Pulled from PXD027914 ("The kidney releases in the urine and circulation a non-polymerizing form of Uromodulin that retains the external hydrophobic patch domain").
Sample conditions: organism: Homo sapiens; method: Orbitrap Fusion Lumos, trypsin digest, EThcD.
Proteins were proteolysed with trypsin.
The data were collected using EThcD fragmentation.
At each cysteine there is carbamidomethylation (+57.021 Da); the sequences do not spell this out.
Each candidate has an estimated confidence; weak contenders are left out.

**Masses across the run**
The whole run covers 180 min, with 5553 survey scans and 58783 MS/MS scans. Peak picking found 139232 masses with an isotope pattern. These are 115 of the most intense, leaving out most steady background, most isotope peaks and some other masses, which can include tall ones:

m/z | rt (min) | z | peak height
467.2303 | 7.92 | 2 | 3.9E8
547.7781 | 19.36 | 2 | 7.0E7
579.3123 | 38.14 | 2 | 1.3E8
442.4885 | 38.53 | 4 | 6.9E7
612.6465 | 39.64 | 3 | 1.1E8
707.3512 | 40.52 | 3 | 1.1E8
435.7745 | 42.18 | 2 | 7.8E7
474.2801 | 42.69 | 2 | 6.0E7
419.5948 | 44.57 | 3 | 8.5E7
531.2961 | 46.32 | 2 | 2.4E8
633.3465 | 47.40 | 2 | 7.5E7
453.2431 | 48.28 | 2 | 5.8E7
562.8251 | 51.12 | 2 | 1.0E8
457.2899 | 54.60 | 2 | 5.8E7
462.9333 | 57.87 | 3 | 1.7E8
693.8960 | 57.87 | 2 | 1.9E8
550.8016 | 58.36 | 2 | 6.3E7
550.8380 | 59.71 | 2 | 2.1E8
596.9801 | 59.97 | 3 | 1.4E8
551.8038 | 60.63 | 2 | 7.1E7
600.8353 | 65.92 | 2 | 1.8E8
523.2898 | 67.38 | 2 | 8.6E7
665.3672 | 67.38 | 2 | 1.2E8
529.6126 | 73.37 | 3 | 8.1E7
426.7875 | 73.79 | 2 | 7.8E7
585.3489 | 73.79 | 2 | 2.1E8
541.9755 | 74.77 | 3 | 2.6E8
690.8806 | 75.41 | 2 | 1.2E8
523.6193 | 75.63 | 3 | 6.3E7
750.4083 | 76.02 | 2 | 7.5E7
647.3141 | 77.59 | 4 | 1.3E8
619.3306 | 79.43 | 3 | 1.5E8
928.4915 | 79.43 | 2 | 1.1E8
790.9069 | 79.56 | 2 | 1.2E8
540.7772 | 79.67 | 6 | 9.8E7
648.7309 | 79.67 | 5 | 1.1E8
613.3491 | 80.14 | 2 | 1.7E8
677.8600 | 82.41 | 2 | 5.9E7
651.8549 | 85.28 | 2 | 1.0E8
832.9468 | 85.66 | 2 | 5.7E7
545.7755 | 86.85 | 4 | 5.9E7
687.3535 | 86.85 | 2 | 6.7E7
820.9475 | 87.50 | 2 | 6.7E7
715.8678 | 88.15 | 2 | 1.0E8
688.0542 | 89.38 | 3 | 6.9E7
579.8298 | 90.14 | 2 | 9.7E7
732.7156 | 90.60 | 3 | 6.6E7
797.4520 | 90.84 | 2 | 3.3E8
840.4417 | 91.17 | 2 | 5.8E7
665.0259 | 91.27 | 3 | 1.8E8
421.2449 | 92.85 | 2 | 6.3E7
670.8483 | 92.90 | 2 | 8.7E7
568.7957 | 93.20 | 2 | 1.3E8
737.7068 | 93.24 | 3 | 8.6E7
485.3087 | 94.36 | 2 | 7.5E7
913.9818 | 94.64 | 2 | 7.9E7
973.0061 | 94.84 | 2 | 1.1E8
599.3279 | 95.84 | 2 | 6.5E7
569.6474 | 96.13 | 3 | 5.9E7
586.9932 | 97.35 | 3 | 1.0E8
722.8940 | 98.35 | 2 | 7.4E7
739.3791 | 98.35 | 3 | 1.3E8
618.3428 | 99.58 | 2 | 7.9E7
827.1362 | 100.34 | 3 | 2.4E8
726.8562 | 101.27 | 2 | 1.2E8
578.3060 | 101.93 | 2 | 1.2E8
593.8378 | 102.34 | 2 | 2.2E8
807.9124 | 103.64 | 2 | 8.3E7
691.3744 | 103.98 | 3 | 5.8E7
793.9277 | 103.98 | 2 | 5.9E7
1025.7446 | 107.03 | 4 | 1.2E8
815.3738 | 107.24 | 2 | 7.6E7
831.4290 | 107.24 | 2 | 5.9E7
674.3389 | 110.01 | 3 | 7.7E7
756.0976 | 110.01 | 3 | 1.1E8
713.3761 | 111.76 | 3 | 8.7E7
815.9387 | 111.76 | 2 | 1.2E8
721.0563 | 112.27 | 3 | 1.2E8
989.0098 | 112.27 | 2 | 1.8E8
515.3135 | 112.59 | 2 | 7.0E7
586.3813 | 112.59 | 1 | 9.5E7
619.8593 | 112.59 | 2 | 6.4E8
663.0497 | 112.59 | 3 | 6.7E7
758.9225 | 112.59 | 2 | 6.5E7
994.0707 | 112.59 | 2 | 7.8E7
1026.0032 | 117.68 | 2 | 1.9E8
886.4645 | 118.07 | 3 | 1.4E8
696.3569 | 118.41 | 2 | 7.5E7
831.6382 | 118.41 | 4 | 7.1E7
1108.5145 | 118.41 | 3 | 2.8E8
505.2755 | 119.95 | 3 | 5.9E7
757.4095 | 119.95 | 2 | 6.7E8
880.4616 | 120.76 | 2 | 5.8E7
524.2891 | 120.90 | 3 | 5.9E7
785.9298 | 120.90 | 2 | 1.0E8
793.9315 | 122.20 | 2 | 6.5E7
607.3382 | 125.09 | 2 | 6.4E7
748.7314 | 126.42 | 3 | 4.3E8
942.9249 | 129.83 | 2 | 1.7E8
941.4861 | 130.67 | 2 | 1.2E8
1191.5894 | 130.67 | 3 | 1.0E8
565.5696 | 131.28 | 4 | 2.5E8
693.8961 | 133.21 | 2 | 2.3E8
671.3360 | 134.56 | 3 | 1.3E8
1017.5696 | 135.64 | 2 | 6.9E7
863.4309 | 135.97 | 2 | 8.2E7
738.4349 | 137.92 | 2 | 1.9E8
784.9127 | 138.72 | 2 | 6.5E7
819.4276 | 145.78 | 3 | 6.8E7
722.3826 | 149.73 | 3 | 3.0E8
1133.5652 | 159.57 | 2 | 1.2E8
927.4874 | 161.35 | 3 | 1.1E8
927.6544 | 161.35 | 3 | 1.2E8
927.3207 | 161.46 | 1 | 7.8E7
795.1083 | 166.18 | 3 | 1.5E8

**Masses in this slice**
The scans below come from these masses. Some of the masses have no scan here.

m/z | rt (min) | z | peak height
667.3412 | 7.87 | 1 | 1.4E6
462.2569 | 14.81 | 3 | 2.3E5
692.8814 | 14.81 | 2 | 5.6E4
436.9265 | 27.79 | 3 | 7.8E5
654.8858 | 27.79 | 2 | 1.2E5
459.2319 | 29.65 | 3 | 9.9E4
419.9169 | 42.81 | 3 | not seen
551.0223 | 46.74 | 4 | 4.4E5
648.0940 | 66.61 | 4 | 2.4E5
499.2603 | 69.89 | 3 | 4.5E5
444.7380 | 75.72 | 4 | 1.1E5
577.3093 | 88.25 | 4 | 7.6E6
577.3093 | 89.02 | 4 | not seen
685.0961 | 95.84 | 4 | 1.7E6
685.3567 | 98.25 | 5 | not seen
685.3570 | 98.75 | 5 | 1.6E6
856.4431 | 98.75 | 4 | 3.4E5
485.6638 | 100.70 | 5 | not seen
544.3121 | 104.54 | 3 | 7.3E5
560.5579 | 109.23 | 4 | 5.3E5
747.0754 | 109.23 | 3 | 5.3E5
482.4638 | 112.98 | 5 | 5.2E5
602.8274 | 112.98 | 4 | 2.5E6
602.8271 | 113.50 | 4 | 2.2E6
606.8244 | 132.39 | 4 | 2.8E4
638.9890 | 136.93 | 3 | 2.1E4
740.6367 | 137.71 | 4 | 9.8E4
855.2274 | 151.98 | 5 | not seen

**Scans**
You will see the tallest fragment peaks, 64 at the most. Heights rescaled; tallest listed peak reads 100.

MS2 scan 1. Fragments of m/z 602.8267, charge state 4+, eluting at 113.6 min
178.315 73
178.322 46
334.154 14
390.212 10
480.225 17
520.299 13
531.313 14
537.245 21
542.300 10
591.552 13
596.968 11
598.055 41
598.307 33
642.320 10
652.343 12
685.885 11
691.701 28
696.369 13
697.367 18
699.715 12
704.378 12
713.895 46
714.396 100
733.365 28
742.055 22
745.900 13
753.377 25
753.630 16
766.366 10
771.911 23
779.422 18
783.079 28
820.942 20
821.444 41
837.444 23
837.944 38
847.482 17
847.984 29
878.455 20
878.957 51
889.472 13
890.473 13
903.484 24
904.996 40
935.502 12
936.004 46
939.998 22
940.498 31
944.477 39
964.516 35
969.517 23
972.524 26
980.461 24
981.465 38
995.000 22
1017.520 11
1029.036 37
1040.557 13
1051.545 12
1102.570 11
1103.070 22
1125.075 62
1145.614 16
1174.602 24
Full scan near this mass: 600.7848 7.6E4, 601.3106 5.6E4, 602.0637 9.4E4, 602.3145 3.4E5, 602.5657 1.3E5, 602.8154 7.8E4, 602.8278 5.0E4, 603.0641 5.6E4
Top hit: AIESITLDREVAHLKDELMPK (probable, 90%)
Fragment matches: 531.313 (c5), 696.369 (y12-H2O²⁺), 697.367 (z12²⁺), 742.055 (y19³⁺), 847.482 (c15²⁺), 847.984 (c15²⁺ iso1), 889.472 (z15²⁺), 904.996 (c16²⁺), 939.998 (z16²⁺), 940.498 (z16²⁺ iso1), 969.517 (c17²⁺), 1145.614 (c10)

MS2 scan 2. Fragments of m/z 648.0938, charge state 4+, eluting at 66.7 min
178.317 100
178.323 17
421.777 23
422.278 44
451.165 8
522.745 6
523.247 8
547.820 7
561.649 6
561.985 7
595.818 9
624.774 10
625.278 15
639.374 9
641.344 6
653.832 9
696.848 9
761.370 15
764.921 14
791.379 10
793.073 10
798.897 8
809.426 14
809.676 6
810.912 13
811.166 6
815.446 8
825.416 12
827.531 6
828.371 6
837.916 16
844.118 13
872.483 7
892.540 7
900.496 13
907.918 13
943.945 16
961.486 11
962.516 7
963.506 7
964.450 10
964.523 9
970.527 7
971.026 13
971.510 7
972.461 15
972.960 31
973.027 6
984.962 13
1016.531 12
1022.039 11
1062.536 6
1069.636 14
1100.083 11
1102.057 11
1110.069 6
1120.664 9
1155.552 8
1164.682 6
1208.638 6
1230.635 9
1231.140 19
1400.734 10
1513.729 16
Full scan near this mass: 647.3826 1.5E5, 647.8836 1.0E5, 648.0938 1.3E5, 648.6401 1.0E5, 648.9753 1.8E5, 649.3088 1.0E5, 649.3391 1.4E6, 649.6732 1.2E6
Top hit: IVGTNGTPALKESDKTLGQDVGNFK (confident, 99%)
Fragment matches: 595.818 (z11²⁺), 696.848 (z13²⁺), 761.370 (z14²⁺), 764.921 (c15²⁺), 791.379 (z7), 793.073 (y23³⁺), 815.446 (c16²⁺), 825.416 (z15²⁺), 900.496 (c18²⁺), 961.486 (z9), 964.523 (c19²⁺), 1016.531 (z19²⁺), 1022.039 (c20²⁺), 1062.536 (z10), 1069.636 (c11), 1100.083 (c22²⁺), 1102.057 (z21²⁺), 1110.069 (y21²⁺), 1230.635 (c24²⁺), 1231.140 (c24²⁺ iso1), 1400.734 (c14)

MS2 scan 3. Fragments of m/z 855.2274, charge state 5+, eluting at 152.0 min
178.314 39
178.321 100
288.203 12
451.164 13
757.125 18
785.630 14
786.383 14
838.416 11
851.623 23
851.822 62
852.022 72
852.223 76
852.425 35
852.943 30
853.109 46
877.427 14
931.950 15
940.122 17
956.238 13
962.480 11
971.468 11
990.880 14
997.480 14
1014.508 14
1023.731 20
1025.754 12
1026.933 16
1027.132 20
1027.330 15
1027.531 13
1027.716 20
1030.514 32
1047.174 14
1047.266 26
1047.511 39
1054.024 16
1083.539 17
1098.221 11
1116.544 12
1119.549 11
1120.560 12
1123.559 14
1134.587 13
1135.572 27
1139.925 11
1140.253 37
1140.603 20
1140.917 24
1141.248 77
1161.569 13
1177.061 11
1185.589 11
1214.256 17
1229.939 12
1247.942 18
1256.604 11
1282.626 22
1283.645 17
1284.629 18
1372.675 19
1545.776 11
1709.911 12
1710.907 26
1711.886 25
Top hit: AYPTHGILGEETGLHKGSGEGEDYLWIIDPLDGTTNFLR (possible, 60%)
Fragment matches: 288.203 (y2), 851.623 (prec-H2O⁵⁺), 851.822 (prec-NH3⁵⁺), 852.022 (prec-NH3⁵⁺ iso1), 852.223 (prec-NH3⁵⁺ iso2), 852.425 (prec-NH3⁵⁺ iso3), 852.943 (b16²⁺), 1014.508 (c28³⁺), 1047.174 (b29³⁺), 1047.511 (b29³⁺ iso1), 1119.549 (y19²⁺), 1177.061 (c23²⁺), 1185.589 (c11), 1284.629 (y23²⁺)

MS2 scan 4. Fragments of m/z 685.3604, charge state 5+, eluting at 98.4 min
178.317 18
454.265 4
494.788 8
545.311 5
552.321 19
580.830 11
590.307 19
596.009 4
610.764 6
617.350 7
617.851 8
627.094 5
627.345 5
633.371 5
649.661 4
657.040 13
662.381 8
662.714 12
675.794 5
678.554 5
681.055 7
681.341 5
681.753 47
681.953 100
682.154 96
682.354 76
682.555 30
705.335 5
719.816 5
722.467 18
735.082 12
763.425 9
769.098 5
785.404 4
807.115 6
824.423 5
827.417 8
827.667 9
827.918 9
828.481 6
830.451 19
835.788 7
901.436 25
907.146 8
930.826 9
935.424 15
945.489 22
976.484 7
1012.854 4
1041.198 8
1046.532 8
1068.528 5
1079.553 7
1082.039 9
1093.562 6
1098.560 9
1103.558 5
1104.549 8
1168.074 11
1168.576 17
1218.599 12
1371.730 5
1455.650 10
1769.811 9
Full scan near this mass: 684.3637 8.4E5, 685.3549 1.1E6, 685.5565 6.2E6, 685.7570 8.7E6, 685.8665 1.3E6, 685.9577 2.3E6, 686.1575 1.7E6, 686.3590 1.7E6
Top hit: VWTWDTESGGTFASINRPIAGATHEKPLPVGK (probable, 90%)
Fragment matches: 494.788 (z9²⁺), 545.311 (z10²⁺), 552.321 (z16³⁺), 580.830 (z11²⁺), 590.307 (c4), 617.350 (y12²⁺), 617.851 (y12²⁺ iso1), 633.371 (y18³⁺), 657.040 (z19³⁺), 662.381 (y19³⁺), 662.714 (y19³⁺ iso1), 681.753 (prec-H2O⁵⁺), 681.953 (prec-NH3⁵⁺), 682.154 (prec-NH3⁵⁺ iso1), 682.354 (prec-NH3⁵⁺ iso2), 682.555 (prec-NH3⁵⁺ iso3), 705.335 (c5), 722.467 (z7), 735.082 (y21³⁺), 763.425 (z22³⁺), 830.451 (z25³⁺), 835.788 (y25³⁺), 901.436 (c25³⁺), 907.146 (z27³⁺), 935.424 (c7), 945.489 (z28³⁺), 976.484 (c27³⁺), 1012.854 (y29³⁺), 1041.198 (z30³⁺), 1046.532 (y30³⁺), 1068.528 (c19²⁺), 1079.553 (c30³⁺), 1098.560 (c31³⁺), 1168.074 (c22²⁺), 1168.576 (c22²⁺ iso1), 1218.599 (c23²⁺), 1455.650 (c13), 1769.811 (c16)

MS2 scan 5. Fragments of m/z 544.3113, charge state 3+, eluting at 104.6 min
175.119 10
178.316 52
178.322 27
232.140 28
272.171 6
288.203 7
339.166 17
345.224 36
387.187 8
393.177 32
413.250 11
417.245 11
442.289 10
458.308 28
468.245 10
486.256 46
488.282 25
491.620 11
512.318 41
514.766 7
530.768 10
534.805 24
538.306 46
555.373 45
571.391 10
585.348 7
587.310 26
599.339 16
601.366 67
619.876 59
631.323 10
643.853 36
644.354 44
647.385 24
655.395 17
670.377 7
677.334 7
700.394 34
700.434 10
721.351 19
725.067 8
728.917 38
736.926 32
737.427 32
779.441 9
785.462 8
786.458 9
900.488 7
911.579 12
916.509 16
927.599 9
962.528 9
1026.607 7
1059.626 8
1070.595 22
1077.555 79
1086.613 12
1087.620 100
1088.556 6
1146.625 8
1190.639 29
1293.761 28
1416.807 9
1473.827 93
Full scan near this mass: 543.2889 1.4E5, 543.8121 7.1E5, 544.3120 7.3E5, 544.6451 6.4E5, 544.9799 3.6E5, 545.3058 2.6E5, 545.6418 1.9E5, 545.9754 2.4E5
Top hit: GTYAPVDKLDLILGR (confident, 99%)
Fragment matches: 175.119 (y1), 232.140 (y2), 339.166 (c3), 345.224 (y3), 393.177 (b4), 442.289 (z4), 458.308 (y4), 491.620 (y13³⁺), 530.768 (b10²⁺), 538.306 (prec-H2O³⁺), 555.373 (z5), 571.391 (y5), 587.310 (b11²⁺), 619.876 (y11²⁺), 643.853 (b12²⁺), 644.354 (b12²⁺ iso1), 647.385 (z12²⁺), 655.395 (y12²⁺), 700.394 (b13²⁺), 721.351 (c7), 736.926 (y13²⁺), 737.427 (y13²⁺ iso1), 779.441 (z14²⁺), 911.579 (z8), 927.599 (y8), 962.528 (c9), 1026.607 (z9), 1077.555 (c10), 1190.639 (c11), 1293.761 (z12), 1416.807 (c13), 1473.827 (c14)

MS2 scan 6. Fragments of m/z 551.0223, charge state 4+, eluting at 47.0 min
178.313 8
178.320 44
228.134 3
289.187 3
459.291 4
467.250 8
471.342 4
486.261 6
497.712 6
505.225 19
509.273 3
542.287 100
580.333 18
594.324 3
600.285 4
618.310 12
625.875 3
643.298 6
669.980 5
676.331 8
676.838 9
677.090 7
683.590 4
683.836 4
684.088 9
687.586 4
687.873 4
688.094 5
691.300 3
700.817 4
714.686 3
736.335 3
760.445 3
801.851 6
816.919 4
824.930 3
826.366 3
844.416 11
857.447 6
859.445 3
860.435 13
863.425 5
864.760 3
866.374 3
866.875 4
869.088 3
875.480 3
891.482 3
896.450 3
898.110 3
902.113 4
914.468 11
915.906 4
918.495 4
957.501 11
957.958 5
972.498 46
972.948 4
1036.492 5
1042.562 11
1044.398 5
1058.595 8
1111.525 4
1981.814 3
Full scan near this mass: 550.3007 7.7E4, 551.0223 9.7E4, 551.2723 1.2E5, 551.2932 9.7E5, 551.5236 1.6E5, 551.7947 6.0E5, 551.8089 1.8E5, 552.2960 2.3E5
Top hit: ASIGFTHQDHSSDAMEVIKK (probable, 90%)
Fragment matches: 289.187 (c3), 467.250 (y8²⁺), 471.342 (z4), 594.324 (c6), 643.298 (c12²⁺), 676.331 (z18³⁺), 700.817 (c13²⁺), 736.335 (c14²⁺), 801.851 (c15²⁺), 859.445 (c8), 863.425 (y15²⁺), 866.374 (c16²⁺), 866.875 (c16²⁺ iso1), 915.906 (c17²⁺), 918.495 (z8+H), 1036.492 (c19²⁺), 1111.525 (c10)

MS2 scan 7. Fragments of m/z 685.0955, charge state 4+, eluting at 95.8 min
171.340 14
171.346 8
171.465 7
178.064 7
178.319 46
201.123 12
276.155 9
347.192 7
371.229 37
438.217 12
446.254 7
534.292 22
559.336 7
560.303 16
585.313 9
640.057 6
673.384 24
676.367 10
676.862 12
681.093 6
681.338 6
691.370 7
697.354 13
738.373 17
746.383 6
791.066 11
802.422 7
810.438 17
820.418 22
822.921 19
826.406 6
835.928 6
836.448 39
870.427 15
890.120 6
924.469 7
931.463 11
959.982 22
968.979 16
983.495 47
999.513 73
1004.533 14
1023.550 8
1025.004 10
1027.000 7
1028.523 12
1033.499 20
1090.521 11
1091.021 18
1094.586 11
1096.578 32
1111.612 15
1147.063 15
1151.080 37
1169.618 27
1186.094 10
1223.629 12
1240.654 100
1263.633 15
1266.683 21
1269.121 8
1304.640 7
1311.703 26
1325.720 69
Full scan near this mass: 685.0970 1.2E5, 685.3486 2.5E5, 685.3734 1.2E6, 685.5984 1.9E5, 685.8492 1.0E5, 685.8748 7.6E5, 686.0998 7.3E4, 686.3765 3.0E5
Top hit: LFCRPEAICVNPPVHEENLFPAK (confident, 99%)
Fragment matches: 201.123 (y2-NH3), 438.217 (c3), 446.254 (z4), 559.336 (z5), 673.384 (z6), 691.370 (c5), 738.373 (z13²⁺), 746.383 (y13²⁺), 802.422 (z7), 820.418 (c6), 826.406 (y21³⁺), 835.928 (c14²⁺), 924.469 (z16²⁺), 931.463 (z8), 959.982 (z17²⁺), 968.979 (c16²⁺), 1004.533 (c8), 1033.499 (c17²⁺), 1090.521 (c18²⁺), 1091.021 (c18²⁺ iso1), 1147.063 (c19²⁺), 1151.080 (z20²⁺), 1263.633 (c10), 1269.121 (c21²⁺), 1304.640 (c22²⁺)
Probable co-eluting peptide: SLGLYYINVAEK, 2+, precursor 685.37. Ions: 276.155 (y2), 347.192 (y3), 371.229 (b4), 534.292 (b5), 560.303 (y5), 697.354 (b6), 810.438 (b7), 836.448 (y7), 999.513 (y8), 1023.550 (b9), 1094.586 (b10), 1169.618 (y10), 1223.629 (b11)

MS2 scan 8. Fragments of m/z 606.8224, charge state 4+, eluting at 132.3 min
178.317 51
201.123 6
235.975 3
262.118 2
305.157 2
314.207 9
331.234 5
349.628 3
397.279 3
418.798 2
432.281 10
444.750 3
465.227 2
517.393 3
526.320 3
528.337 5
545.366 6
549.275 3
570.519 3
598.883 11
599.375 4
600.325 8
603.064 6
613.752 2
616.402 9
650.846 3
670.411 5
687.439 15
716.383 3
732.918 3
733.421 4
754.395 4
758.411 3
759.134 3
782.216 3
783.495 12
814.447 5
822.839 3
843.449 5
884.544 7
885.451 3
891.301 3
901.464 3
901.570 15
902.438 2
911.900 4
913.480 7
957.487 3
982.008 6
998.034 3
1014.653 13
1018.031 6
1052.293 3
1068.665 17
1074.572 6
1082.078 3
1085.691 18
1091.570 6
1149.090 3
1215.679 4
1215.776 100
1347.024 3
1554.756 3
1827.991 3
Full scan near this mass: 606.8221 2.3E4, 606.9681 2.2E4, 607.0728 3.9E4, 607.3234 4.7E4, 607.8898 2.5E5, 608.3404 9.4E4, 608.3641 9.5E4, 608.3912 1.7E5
Top hit: FNIAHGVSNALLLPYVMHWNK (probable, 90%)
Fragment matches: 262.118 (b2), 600.325 (c5), 650.846 (y10²⁺), 716.383 (z19³⁺), 732.918 (c14²⁺), 733.421 (c14²⁺ iso1), 754.395 (z20³⁺), 814.447 (c15²⁺), 843.449 (c8), 913.480 (z16²⁺), 957.487 (c9), 982.008 (z17²⁺), 998.034 (c18²⁺), 1082.078 (y19²⁺)

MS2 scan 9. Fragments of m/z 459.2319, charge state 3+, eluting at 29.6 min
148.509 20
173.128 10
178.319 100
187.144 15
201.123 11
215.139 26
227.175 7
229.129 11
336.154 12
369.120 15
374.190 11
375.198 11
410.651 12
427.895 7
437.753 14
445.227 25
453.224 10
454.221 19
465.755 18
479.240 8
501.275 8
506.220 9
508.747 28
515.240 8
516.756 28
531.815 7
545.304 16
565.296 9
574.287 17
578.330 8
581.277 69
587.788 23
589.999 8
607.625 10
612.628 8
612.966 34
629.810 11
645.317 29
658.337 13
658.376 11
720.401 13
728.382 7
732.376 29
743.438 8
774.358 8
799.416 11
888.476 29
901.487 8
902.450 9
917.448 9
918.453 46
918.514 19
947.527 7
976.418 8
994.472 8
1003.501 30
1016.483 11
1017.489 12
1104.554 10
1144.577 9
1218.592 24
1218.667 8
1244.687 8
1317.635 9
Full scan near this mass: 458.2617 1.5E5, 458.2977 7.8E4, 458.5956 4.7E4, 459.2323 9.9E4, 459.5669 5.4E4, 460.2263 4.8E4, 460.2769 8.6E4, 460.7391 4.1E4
Top hit: TLEEIERDTNR (confident, 99%)
Fragment matches: 187.144 (a2), 215.139 (b2), 374.190 (z3), 375.198 (z3+H), 453.224 (prec-H2O³⁺), 508.747 (z8²⁺), 516.756 (y8²⁺), 581.277 (y9²⁺), 629.810 (z10²⁺), 645.317 (z5), 732.376 (c6), 774.358 (z6), 888.476 (c7), 1003.501 (c8), 1016.483 (z8), 1017.489 (z8+H), 1104.554 (c9), 1218.592 (c10)

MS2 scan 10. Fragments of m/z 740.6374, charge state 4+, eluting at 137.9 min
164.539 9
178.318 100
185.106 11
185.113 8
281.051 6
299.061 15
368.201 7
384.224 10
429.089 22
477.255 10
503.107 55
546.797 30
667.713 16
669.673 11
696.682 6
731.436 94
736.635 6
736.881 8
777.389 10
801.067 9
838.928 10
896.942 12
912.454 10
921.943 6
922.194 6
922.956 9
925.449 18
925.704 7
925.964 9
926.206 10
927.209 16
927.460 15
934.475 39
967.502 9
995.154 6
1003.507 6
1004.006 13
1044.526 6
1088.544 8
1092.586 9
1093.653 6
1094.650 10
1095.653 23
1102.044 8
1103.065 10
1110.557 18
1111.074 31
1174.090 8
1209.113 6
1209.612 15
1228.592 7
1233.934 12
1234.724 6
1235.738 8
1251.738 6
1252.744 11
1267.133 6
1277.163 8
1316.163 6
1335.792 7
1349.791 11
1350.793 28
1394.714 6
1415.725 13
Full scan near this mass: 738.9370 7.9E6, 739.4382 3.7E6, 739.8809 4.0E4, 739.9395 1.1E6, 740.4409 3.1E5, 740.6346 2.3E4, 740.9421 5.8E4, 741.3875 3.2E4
Top hit: AHPSILGSVMVPYYGSDTPLSGVANVTVK (possible, 60%)
Fragment matches: 546.797 (b11²⁺), 838.928 (c16²⁺), 925.964 (y18-NH3²⁺), 934.475 (y18²⁺), 1092.586 (b11), 1209.113 (c24²⁺), 1209.612 (c24²⁺ iso1), 1415.725 (c28²⁺)

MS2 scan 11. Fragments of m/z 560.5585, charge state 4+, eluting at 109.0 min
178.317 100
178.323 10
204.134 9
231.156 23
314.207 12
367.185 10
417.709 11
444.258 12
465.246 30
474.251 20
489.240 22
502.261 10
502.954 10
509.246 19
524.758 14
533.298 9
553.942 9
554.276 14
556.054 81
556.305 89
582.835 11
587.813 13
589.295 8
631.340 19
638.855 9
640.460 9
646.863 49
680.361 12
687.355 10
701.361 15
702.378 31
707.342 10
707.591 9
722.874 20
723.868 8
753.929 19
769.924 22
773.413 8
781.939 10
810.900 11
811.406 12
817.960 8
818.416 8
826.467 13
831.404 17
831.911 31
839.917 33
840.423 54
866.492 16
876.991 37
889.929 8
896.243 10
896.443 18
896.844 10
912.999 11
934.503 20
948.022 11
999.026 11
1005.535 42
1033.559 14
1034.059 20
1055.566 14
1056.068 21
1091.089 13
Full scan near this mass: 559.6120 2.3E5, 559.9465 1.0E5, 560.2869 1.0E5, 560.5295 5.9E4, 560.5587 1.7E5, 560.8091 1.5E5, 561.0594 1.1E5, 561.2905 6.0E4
Top hit: RGDYLGATIQVIPHITDEIK (confident, 99%)
Fragment matches: 231.156 (c2), 367.185 (b7²⁺), 417.709 (b8²⁺), 465.246 (b9-H2O²⁺), 474.251 (b9²⁺), 502.954 (y13³⁺), 509.246 (c4), 533.298 (y9²⁺), 556.054 (prec-H2O⁴⁺), 556.305 (prec-NH3⁴⁺), 582.835 (y10²⁺), 587.813 (b11²⁺), 589.295 (z5), 638.855 (z11²⁺), 646.863 (y11²⁺), 702.378 (z6), 753.929 (y13²⁺), 769.924 (c14²⁺), 817.960 (b15²⁺), 826.467 (c15²⁺), 866.492 (z16²⁺), 876.991 (c16²⁺), 934.503 (c17²⁺), 948.022 (z17²⁺), 999.026 (c18²⁺), 1005.535 (z18²⁺), 1055.566 (c19²⁺), 1056.068 (c19²⁺ iso1)

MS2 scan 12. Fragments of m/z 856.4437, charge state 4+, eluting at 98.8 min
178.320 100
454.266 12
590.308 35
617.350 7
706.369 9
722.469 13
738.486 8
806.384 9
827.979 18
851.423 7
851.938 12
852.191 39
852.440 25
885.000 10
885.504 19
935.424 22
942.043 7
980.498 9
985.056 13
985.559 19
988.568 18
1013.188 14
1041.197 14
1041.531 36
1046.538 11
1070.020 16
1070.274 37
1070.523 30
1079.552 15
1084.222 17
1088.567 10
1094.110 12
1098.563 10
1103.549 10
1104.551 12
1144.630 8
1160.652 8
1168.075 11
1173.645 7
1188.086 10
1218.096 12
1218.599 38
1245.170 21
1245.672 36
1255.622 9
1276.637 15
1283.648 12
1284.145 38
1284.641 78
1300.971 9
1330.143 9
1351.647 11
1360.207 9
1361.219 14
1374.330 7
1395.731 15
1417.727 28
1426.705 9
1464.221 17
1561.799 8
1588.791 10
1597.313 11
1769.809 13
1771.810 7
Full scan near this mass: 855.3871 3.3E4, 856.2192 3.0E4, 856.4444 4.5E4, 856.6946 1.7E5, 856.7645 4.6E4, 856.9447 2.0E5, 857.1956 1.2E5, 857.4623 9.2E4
Same neutral mass as scan 4, in a different charge state and at about the same time. The peaks in common include scan 4's c22²⁺, c23²⁺, c30³⁺, c31³⁺, y12²⁺, y30³⁺, z7 and z30³⁺.
Top hit: VWTWDTESGGTFASINRPIAGATHEKPLPVGK (confident, 99%)
Fragment matches: 590.308 (c4), 617.350 (y12²⁺), 722.469 (z7), 738.486 (y7), 806.384 (c6), 827.979 (z16²⁺), 851.938 (prec-H2O⁴⁺), 852.191 (prec-NH3⁴⁺), 852.440 (prec-NH3⁴⁺ iso1), 885.000 (z17²⁺), 885.504 (z17²⁺ iso1), 935.424 (c7), 985.056 (z19²⁺), 985.559 (z19²⁺ iso1), 988.568 (z9), 1041.197 (z30³⁺), 1041.531 (z30³⁺ iso1), 1046.538 (y30³⁺), 1079.552 (c30³⁺), 1094.110 (z21²⁺), 1098.563 (c31³⁺), 1144.630 (z22²⁺), 1160.652 (z11), 1168.075 (c22²⁺), 1218.599 (c23²⁺), 1245.170 (z25²⁺), 1245.672 (z25²⁺ iso1), 1351.647 (c25²⁺), 1360.207 (z27²⁺), 1417.727 (z28²⁺), 1464.221 (c27²⁺), 1769.809 (c16)

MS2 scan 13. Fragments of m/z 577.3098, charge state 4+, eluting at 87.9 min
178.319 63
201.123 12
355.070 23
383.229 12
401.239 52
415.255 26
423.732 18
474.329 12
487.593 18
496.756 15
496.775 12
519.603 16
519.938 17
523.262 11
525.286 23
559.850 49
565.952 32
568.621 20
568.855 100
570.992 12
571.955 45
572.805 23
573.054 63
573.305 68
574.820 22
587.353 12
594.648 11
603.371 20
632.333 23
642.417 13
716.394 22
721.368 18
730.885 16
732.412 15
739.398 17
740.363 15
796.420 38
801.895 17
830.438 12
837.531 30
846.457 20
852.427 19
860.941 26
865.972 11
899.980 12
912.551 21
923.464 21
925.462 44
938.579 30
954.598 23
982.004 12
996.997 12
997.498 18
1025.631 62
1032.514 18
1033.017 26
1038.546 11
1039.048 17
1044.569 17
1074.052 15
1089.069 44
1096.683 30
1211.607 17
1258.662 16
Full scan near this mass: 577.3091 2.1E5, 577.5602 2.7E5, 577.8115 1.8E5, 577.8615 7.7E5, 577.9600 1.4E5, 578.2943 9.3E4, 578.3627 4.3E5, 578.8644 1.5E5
Top hit: LLAFAAHNHGVDLTNEELLTK (confident, 99%)
Fragment matches: 423.732 (y7²⁺), 474.329 (y4), 487.593 (b14³⁺), 496.775 (c9²⁺), 525.286 (c10²⁺), 568.621 (b16³⁺), 572.805 (prec-H2O⁴⁺), 573.054 (prec-NH3⁴⁺), 573.305 (prec-NH3⁴⁺ iso1), 574.820 (c11²⁺), 587.353 (b6), 603.371 (y5), 632.333 (c12²⁺), 716.394 (z6), 730.885 (b14²⁺), 732.412 (y6), 739.398 (c14²⁺), 796.420 (c15²⁺), 830.438 (z7), 846.457 (y7), 852.427 (b16²⁺), 860.941 (c16²⁺), 923.464 (z17²⁺), 925.462 (c17²⁺), 982.004 (c18²⁺), 996.997 (z18²⁺), 997.498 (z18²⁺ iso1), 1032.514 (z19²⁺), 1033.017 (z19²⁺ iso1), 1038.546 (c19²⁺), 1039.048 (c19²⁺ iso1), 1044.569 (z9), 1089.069 (c20²⁺), 1258.662 (z11)

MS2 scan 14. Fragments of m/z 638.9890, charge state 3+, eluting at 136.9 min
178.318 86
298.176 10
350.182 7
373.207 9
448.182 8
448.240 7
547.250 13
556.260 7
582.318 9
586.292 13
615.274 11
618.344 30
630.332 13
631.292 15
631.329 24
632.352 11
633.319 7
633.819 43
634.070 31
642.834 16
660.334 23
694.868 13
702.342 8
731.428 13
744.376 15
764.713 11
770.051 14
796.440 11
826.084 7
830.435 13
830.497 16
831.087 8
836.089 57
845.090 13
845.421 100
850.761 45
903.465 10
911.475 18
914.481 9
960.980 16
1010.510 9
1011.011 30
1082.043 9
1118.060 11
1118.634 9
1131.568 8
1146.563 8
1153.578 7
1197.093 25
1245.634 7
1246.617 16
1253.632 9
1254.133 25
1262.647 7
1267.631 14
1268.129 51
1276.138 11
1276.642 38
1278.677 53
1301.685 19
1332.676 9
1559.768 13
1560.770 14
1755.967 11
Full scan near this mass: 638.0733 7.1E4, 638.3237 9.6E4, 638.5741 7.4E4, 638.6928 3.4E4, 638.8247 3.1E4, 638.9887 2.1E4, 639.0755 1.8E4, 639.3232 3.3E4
Top hit: FGQYASALYGILEEEPK (probable, 90%)
Fragment matches: 350.182 (c3), 373.207 (y3), 615.274 (z5), 631.292 (y5), 631.329 (y11²⁺), 744.376 (y6), 914.481 (y8), 1267.631 (b12-NH3), 1301.685 (c12), 1332.676 (z12), 1559.768 (c14), 1560.770 (c14 iso1)

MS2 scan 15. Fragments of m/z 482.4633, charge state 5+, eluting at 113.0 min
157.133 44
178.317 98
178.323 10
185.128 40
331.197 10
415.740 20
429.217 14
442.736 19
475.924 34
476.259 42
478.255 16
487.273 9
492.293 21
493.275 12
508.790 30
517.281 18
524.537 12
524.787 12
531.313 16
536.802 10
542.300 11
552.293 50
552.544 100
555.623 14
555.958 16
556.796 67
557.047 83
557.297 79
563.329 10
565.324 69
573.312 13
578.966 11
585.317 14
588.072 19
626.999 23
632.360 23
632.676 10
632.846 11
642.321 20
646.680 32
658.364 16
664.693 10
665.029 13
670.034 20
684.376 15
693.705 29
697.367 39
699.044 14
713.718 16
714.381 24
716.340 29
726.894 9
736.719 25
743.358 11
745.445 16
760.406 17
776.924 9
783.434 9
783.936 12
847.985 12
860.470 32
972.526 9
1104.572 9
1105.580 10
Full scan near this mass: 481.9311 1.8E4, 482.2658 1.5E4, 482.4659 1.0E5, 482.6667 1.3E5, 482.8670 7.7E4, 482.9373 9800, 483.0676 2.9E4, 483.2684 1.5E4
Top hit: AIESITLDREVAHLKDELMPK (confident, 99%)
Fragment matches: 157.133 (a2), 185.128 (b2), 331.197 (c3), 487.273 (y8²⁺), 508.790 (c9²⁺), 517.281 (z13³⁺), 531.313 (c5), 555.623 (z14³⁺), 555.958 (z14³⁺ iso1), 565.324 (c15³⁺), 573.312 (c10²⁺), 626.999 (z16³⁺), 632.360 (c6), 632.846 (z11²⁺), 646.680 (c17³⁺), 658.364 (c12²⁺), 664.693 (z17³⁺), 665.029 (z17³⁺ iso1), 670.034 (y17³⁺), 684.376 (c18³⁺), 693.705 (z18³⁺), 697.367 (z12²⁺), 699.044 (y18³⁺), 716.340 (z6), 726.894 (c13²⁺), 736.719 (z19³⁺), 745.445 (c7), 760.406 (c20³⁺), 783.434 (y13²⁺), 783.936 (y13²⁺ iso1), 1104.572 (z19²⁺)

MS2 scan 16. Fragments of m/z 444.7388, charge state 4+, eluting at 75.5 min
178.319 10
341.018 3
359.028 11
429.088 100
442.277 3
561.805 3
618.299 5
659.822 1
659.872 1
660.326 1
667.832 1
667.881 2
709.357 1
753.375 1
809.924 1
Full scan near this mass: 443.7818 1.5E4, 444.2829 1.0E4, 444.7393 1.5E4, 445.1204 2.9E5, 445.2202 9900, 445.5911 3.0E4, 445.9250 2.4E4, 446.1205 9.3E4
Top hit: RVSVVGDFNIWDGRR (probable, 90%)
Fragment matches: 442.277 (b4), 618.299 (y10²⁺), 659.822 (z11²⁺), 660.326 (z11²⁺ iso1), 667.832 (y11²⁺), 709.357 (z12²⁺), 809.924 (c14²⁺)

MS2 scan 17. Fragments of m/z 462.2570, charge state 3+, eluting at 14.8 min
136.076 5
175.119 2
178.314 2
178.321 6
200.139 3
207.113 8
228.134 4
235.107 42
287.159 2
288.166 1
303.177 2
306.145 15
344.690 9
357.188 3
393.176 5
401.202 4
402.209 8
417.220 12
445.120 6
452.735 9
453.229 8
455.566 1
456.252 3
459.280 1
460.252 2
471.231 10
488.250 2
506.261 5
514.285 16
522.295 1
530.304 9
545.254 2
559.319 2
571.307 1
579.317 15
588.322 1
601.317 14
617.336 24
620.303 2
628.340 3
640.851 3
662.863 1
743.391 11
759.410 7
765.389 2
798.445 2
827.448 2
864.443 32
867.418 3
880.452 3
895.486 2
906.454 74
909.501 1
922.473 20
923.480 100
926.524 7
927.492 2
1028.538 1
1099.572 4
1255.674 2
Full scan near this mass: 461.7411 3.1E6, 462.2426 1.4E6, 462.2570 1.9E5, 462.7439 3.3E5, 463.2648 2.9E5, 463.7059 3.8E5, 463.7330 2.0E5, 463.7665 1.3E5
Top hit: NINTVAPAETARK (probable, 90%)
Fragment matches: 200.139 (a2), 228.134 (b2), 456.252 (prec-H2O³⁺), 459.280 (z4), 460.252 (c4), 514.285 (z10²⁺), 522.295 (y10²⁺), 559.319 (c5), 571.307 (z11²⁺), 579.317 (y11²⁺), 588.322 (z5), 628.340 (c12²⁺), 798.445 (c8), 827.448 (z8), 926.524 (z9), 927.492 (c9), 1028.538 (c10), 1099.572 (c11), 1255.674 (c12)
Probable co-eluting peptide: YAASLNQR, 2+, precursor 461.74. Ions: 175.119 (y1), 235.107 (b2), 303.177 (y2), 306.145 (b3), 393.176 (b4), 417.220 (y3), 506.261 (b5), 530.304 (y4), 617.336 (y5), 620.303 (b6), 759.410 (y7)

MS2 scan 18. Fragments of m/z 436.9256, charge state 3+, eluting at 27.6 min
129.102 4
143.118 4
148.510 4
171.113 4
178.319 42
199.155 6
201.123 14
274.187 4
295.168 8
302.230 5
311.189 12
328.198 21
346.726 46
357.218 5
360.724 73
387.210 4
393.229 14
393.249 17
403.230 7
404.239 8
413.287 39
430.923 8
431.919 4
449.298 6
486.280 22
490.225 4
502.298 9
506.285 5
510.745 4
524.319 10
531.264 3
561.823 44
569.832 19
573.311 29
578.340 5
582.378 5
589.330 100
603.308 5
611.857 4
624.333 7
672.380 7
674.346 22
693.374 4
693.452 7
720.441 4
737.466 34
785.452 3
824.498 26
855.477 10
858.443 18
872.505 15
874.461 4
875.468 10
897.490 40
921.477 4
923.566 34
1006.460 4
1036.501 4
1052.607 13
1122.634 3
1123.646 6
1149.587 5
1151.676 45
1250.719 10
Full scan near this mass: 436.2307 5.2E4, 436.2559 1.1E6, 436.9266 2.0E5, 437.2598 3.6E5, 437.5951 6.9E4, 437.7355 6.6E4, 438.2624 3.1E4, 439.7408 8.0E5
Top hit: AVKPQPVSVEVR (confident, 99%)
Fragment matches: 143.118 (a2), 171.113 (b2), 274.187 (y2), 295.168 (y5²⁺), 311.189 (b6²⁺), 360.724 (b7²⁺), 387.210 (z3), 393.229 (y7²⁺), 403.230 (y3), 404.239 (b8²⁺), 413.287 (c4), 430.923 (prec-H2O³⁺), 486.280 (z4), 502.298 (y4), 524.319 (b5), 561.823 (z10²⁺), 569.832 (y10²⁺), 573.311 (z5), 589.330 (y5), 672.380 (z6), 720.441 (b7), 737.466 (c7), 785.452 (y7), 824.498 (c8), 897.490 (z8), 923.566 (c9), 1052.607 (c10), 1122.634 (z10), 1123.646 (z10+H), 1151.676 (c11)

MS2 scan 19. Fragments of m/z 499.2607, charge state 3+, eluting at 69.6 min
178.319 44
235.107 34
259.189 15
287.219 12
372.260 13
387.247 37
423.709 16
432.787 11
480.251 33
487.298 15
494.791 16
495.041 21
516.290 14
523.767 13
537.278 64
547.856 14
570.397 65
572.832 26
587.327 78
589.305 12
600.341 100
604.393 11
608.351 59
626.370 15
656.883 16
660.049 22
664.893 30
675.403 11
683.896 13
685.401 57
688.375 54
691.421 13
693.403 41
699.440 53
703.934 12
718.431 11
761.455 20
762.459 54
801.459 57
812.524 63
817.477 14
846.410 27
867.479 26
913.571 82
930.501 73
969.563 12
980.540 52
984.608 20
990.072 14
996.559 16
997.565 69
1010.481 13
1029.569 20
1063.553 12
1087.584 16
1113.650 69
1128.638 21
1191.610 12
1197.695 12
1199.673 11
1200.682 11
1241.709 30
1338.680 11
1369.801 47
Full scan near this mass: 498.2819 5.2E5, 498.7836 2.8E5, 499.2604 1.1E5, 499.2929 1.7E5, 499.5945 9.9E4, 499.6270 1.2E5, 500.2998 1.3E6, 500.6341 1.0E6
Top hit: RLAEFGGDISQFR (probable, 90%)
Fragment matches: 287.219 (c2), 423.709 (b8²⁺), 480.251 (b9²⁺), 487.298 (c4), 523.767 (b10²⁺), 537.278 (y4), 846.410 (b8), 1010.481 (z9), 1063.553 (c10), 1191.610 (c11), 1338.680 (c12)

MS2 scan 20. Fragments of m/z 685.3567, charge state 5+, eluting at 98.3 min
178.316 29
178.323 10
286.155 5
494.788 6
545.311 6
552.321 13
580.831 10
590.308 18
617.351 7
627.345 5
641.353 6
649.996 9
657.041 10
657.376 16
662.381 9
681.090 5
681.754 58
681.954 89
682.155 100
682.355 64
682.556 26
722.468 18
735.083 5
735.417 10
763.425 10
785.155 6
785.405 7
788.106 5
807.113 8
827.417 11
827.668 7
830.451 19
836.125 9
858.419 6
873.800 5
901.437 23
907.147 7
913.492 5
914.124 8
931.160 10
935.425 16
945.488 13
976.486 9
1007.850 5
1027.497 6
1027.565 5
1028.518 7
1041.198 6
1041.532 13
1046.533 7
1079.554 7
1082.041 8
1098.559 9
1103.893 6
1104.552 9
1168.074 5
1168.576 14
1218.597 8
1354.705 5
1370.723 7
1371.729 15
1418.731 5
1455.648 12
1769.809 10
Same neutral mass as scan 12, at another charge. The peaks in common include that scan's c22²⁺, c23²⁺, c30³⁺, c31³⁺, y12²⁺, y30³⁺, z7 and z30³⁺.
Top hit: VWTWDTESGGTFASINRPIAGATHEKPLPVGK (confident, 99%)
Fragment matches: 286.155 (b2), 494.788 (z9²⁺), 545.311 (z10²⁺), 552.321 (z16³⁺), 580.831 (z11²⁺), 590.308 (c4), 617.351 (y12²⁺), 657.041 (z19³⁺), 657.376 (z19³⁺ iso1), 662.381 (y19³⁺), 681.754 (prec-H2O⁵⁺), 681.954 (prec-NH3⁵⁺), 682.155 (prec-NH3⁵⁺ iso1), 682.355 (prec-NH3⁵⁺ iso2), 682.556 (prec-NH3⁵⁺ iso3), 722.468 (z7), 735.083 (y21³⁺), 735.417 (y21³⁺ iso1), 763.425 (z22³⁺), 830.451 (z25³⁺), 858.419 (c24³⁺), 901.437 (c25³⁺), 907.147 (z27³⁺), 935.425 (c7), 945.488 (z28³⁺), 976.486 (c27³⁺), 1041.198 (z30³⁺), 1041.532 (z30³⁺ iso1), 1046.533 (y30³⁺), 1079.554 (c30³⁺), 1098.559 (c31³⁺), 1168.074 (c22²⁺), 1168.576 (c22²⁺ iso1), 1218.597 (c23²⁺), 1455.648 (c13), 1769.809 (c16)

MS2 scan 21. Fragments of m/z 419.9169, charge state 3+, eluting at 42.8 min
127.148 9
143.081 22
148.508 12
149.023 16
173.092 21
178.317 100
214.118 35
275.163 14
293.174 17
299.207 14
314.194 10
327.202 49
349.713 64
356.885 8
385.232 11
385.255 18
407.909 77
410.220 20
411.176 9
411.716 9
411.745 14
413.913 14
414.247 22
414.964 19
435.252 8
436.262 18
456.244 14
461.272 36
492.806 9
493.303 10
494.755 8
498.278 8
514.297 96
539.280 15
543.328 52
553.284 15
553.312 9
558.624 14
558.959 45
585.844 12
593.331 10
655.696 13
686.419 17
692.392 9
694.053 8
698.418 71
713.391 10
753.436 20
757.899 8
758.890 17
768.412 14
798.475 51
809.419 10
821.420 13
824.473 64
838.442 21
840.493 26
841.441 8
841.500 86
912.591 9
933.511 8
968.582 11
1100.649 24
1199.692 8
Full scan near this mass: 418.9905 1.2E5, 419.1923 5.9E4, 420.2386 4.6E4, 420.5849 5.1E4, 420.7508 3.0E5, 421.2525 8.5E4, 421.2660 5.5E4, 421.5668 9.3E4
Top hit: ATTLGKPIIMGR (confident, 99%)
Fragment matches: 173.092 (b2), 413.913 (prec-H2O³⁺), 436.262 (y8²⁺), 461.272 (c5), 492.806 (y9²⁺), 493.303 (y9²⁺ iso1), 543.328 (y10²⁺), 585.844 (z11²⁺), 686.419 (c7), 798.475 (z7), 912.591 (c9), 968.582 (z9), 1100.649 (c11)
Probable co-eluting peptide: AAAIELPR, 2+, precursor 420.75. Ions: 143.081 (b2), 214.118 (b3), 327.202 (b4), 385.255 (y3), 456.244 (b5), 514.297 (y4), 698.418 (y6)

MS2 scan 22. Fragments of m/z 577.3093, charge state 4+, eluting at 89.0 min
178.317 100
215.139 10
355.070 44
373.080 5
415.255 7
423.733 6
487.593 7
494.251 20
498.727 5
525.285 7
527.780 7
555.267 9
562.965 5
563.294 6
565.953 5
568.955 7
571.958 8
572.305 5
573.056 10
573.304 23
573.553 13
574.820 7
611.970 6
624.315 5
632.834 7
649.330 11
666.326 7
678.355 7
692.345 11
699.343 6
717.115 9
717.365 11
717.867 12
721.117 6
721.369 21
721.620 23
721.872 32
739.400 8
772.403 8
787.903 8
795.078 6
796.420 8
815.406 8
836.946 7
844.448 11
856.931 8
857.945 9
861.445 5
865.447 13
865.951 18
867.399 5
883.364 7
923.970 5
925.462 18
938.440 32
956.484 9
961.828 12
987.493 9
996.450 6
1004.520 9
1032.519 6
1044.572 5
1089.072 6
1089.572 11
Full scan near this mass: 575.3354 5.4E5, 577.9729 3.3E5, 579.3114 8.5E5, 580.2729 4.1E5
Same precursor as scan 13. The peaks in common include scan 13's c10²⁺, c11²⁺, c14²⁺, c15²⁺, c17²⁺, c20²⁺, y7²⁺ and z9.
Top hit: LLAFAAHNHGVDLTNEELLTK (probable, 90%)
Fragment matches: 423.733 (y7²⁺), 487.593 (b14³⁺), 525.285 (c10²⁺), 573.056 (prec-NH3⁴⁺), 573.304 (prec-NH3⁴⁺ iso1), 573.553 (prec-NH3⁴⁺ iso2), 574.820 (c11²⁺), 649.330 (b18³⁺), 739.400 (c14²⁺), 787.903 (b15²⁺), 796.420 (c15²⁺), 925.462 (c17²⁺), 1044.572 (z9), 1089.072 (c20²⁺), 1089.572 (c20²⁺ iso1)

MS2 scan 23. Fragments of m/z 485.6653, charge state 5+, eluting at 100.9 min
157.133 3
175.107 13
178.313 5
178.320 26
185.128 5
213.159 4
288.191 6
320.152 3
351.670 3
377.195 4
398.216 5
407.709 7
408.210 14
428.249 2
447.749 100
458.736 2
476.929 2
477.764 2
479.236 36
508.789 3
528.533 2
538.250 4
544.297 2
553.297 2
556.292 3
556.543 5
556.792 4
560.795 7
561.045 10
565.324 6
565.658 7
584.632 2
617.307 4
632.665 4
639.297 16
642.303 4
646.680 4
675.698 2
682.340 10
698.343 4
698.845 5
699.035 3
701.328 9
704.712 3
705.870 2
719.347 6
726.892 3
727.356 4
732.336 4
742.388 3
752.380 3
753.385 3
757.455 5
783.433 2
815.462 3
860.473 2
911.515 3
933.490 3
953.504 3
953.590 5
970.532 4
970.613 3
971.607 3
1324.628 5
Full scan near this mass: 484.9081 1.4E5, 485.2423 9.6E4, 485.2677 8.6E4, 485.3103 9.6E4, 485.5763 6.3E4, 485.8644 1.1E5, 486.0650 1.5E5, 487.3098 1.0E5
Relative to scan 15, the neutral mass is about 16.01 Da heavier. Shared peaks include that scan's b2, c9²⁺, c13²⁺, c15³⁺ and c17³⁺. Shifted by that mass, divided by the ion's charge: scan 15's z6 to 732.336, z18³⁺ to 699.035.
Top hit: AIESITLDREVAHLKDELM[Oxidation]PK (probable, 90%)
Fragment matches: 157.133 (a2), 185.128 (b2), 508.789 (c9²⁺), 565.324 (c15³⁺), 565.658 (c15³⁺ iso1), 617.307 (z5), 646.680 (c17³⁺), 699.035 (z18³⁺), 726.892 (c13²⁺), 732.336 (z6), 783.433 (c14²⁺), 860.473 (c8)

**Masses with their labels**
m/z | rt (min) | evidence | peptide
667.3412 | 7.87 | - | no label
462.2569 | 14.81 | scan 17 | NINTVAPAETARK
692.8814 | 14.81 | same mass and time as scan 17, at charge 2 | NINTVAPAETARK
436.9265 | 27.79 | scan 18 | AVKPQPVSVEVR
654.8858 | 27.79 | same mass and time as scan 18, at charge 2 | AVKPQPVSVEVR
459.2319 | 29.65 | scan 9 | TLEEIERDTNR
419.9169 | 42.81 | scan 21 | ATTLGKPIIMGR
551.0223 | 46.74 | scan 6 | ASIGFTHQDHSSDAMEVIKK
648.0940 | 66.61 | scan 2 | IVGTNGTPALKESDKTLGQDVGNFK
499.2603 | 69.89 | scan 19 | RLAEFGGDISQFR
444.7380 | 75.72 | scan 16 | RVSVVGDFNIWDGRR
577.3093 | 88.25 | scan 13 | LLAFAAHNHGVDLTNEELLTK
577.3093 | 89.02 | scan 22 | LLAFAAHNHGVDLTNEELLTK
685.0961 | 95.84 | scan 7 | LFCRPEAICVNPPVHEENLFPAK
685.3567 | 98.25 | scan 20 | VWTWDTESGGTFASINRPIAGATHEKPLPVGK
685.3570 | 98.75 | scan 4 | VWTWDTESGGTFASINRPIAGATHEKPLPVGK
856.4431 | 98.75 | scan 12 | VWTWDTESGGTFASINRPIAGATHEKPLPVGK
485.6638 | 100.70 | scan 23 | AIESITLDREVAHLKDELM[Oxidation]PK
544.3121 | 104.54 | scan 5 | GTYAPVDKLDLILGR
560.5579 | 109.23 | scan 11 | RGDYLGATIQVIPHITDEIK
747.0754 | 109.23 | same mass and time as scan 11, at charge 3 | RGDYLGATIQVIPHITDEIK
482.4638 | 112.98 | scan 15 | AIESITLDREVAHLKDELMPK
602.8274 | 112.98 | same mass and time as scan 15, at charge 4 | AIESITLDREVAHLKDELMPK
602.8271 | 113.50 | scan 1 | AIESITLDREVAHLKDELMPK
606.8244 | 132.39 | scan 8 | FNIAHGVSNALLLPYVMHWNK
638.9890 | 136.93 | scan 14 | FGQYASALYGILEEEPK
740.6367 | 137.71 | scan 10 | AHPSILGSVMVPYYGSDTPLSGVANVTVK (uncertain)
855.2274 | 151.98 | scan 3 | AYPTHGILGEETGLHKGSGEGEDYLWIIDPLDGTTNFLR (uncertain)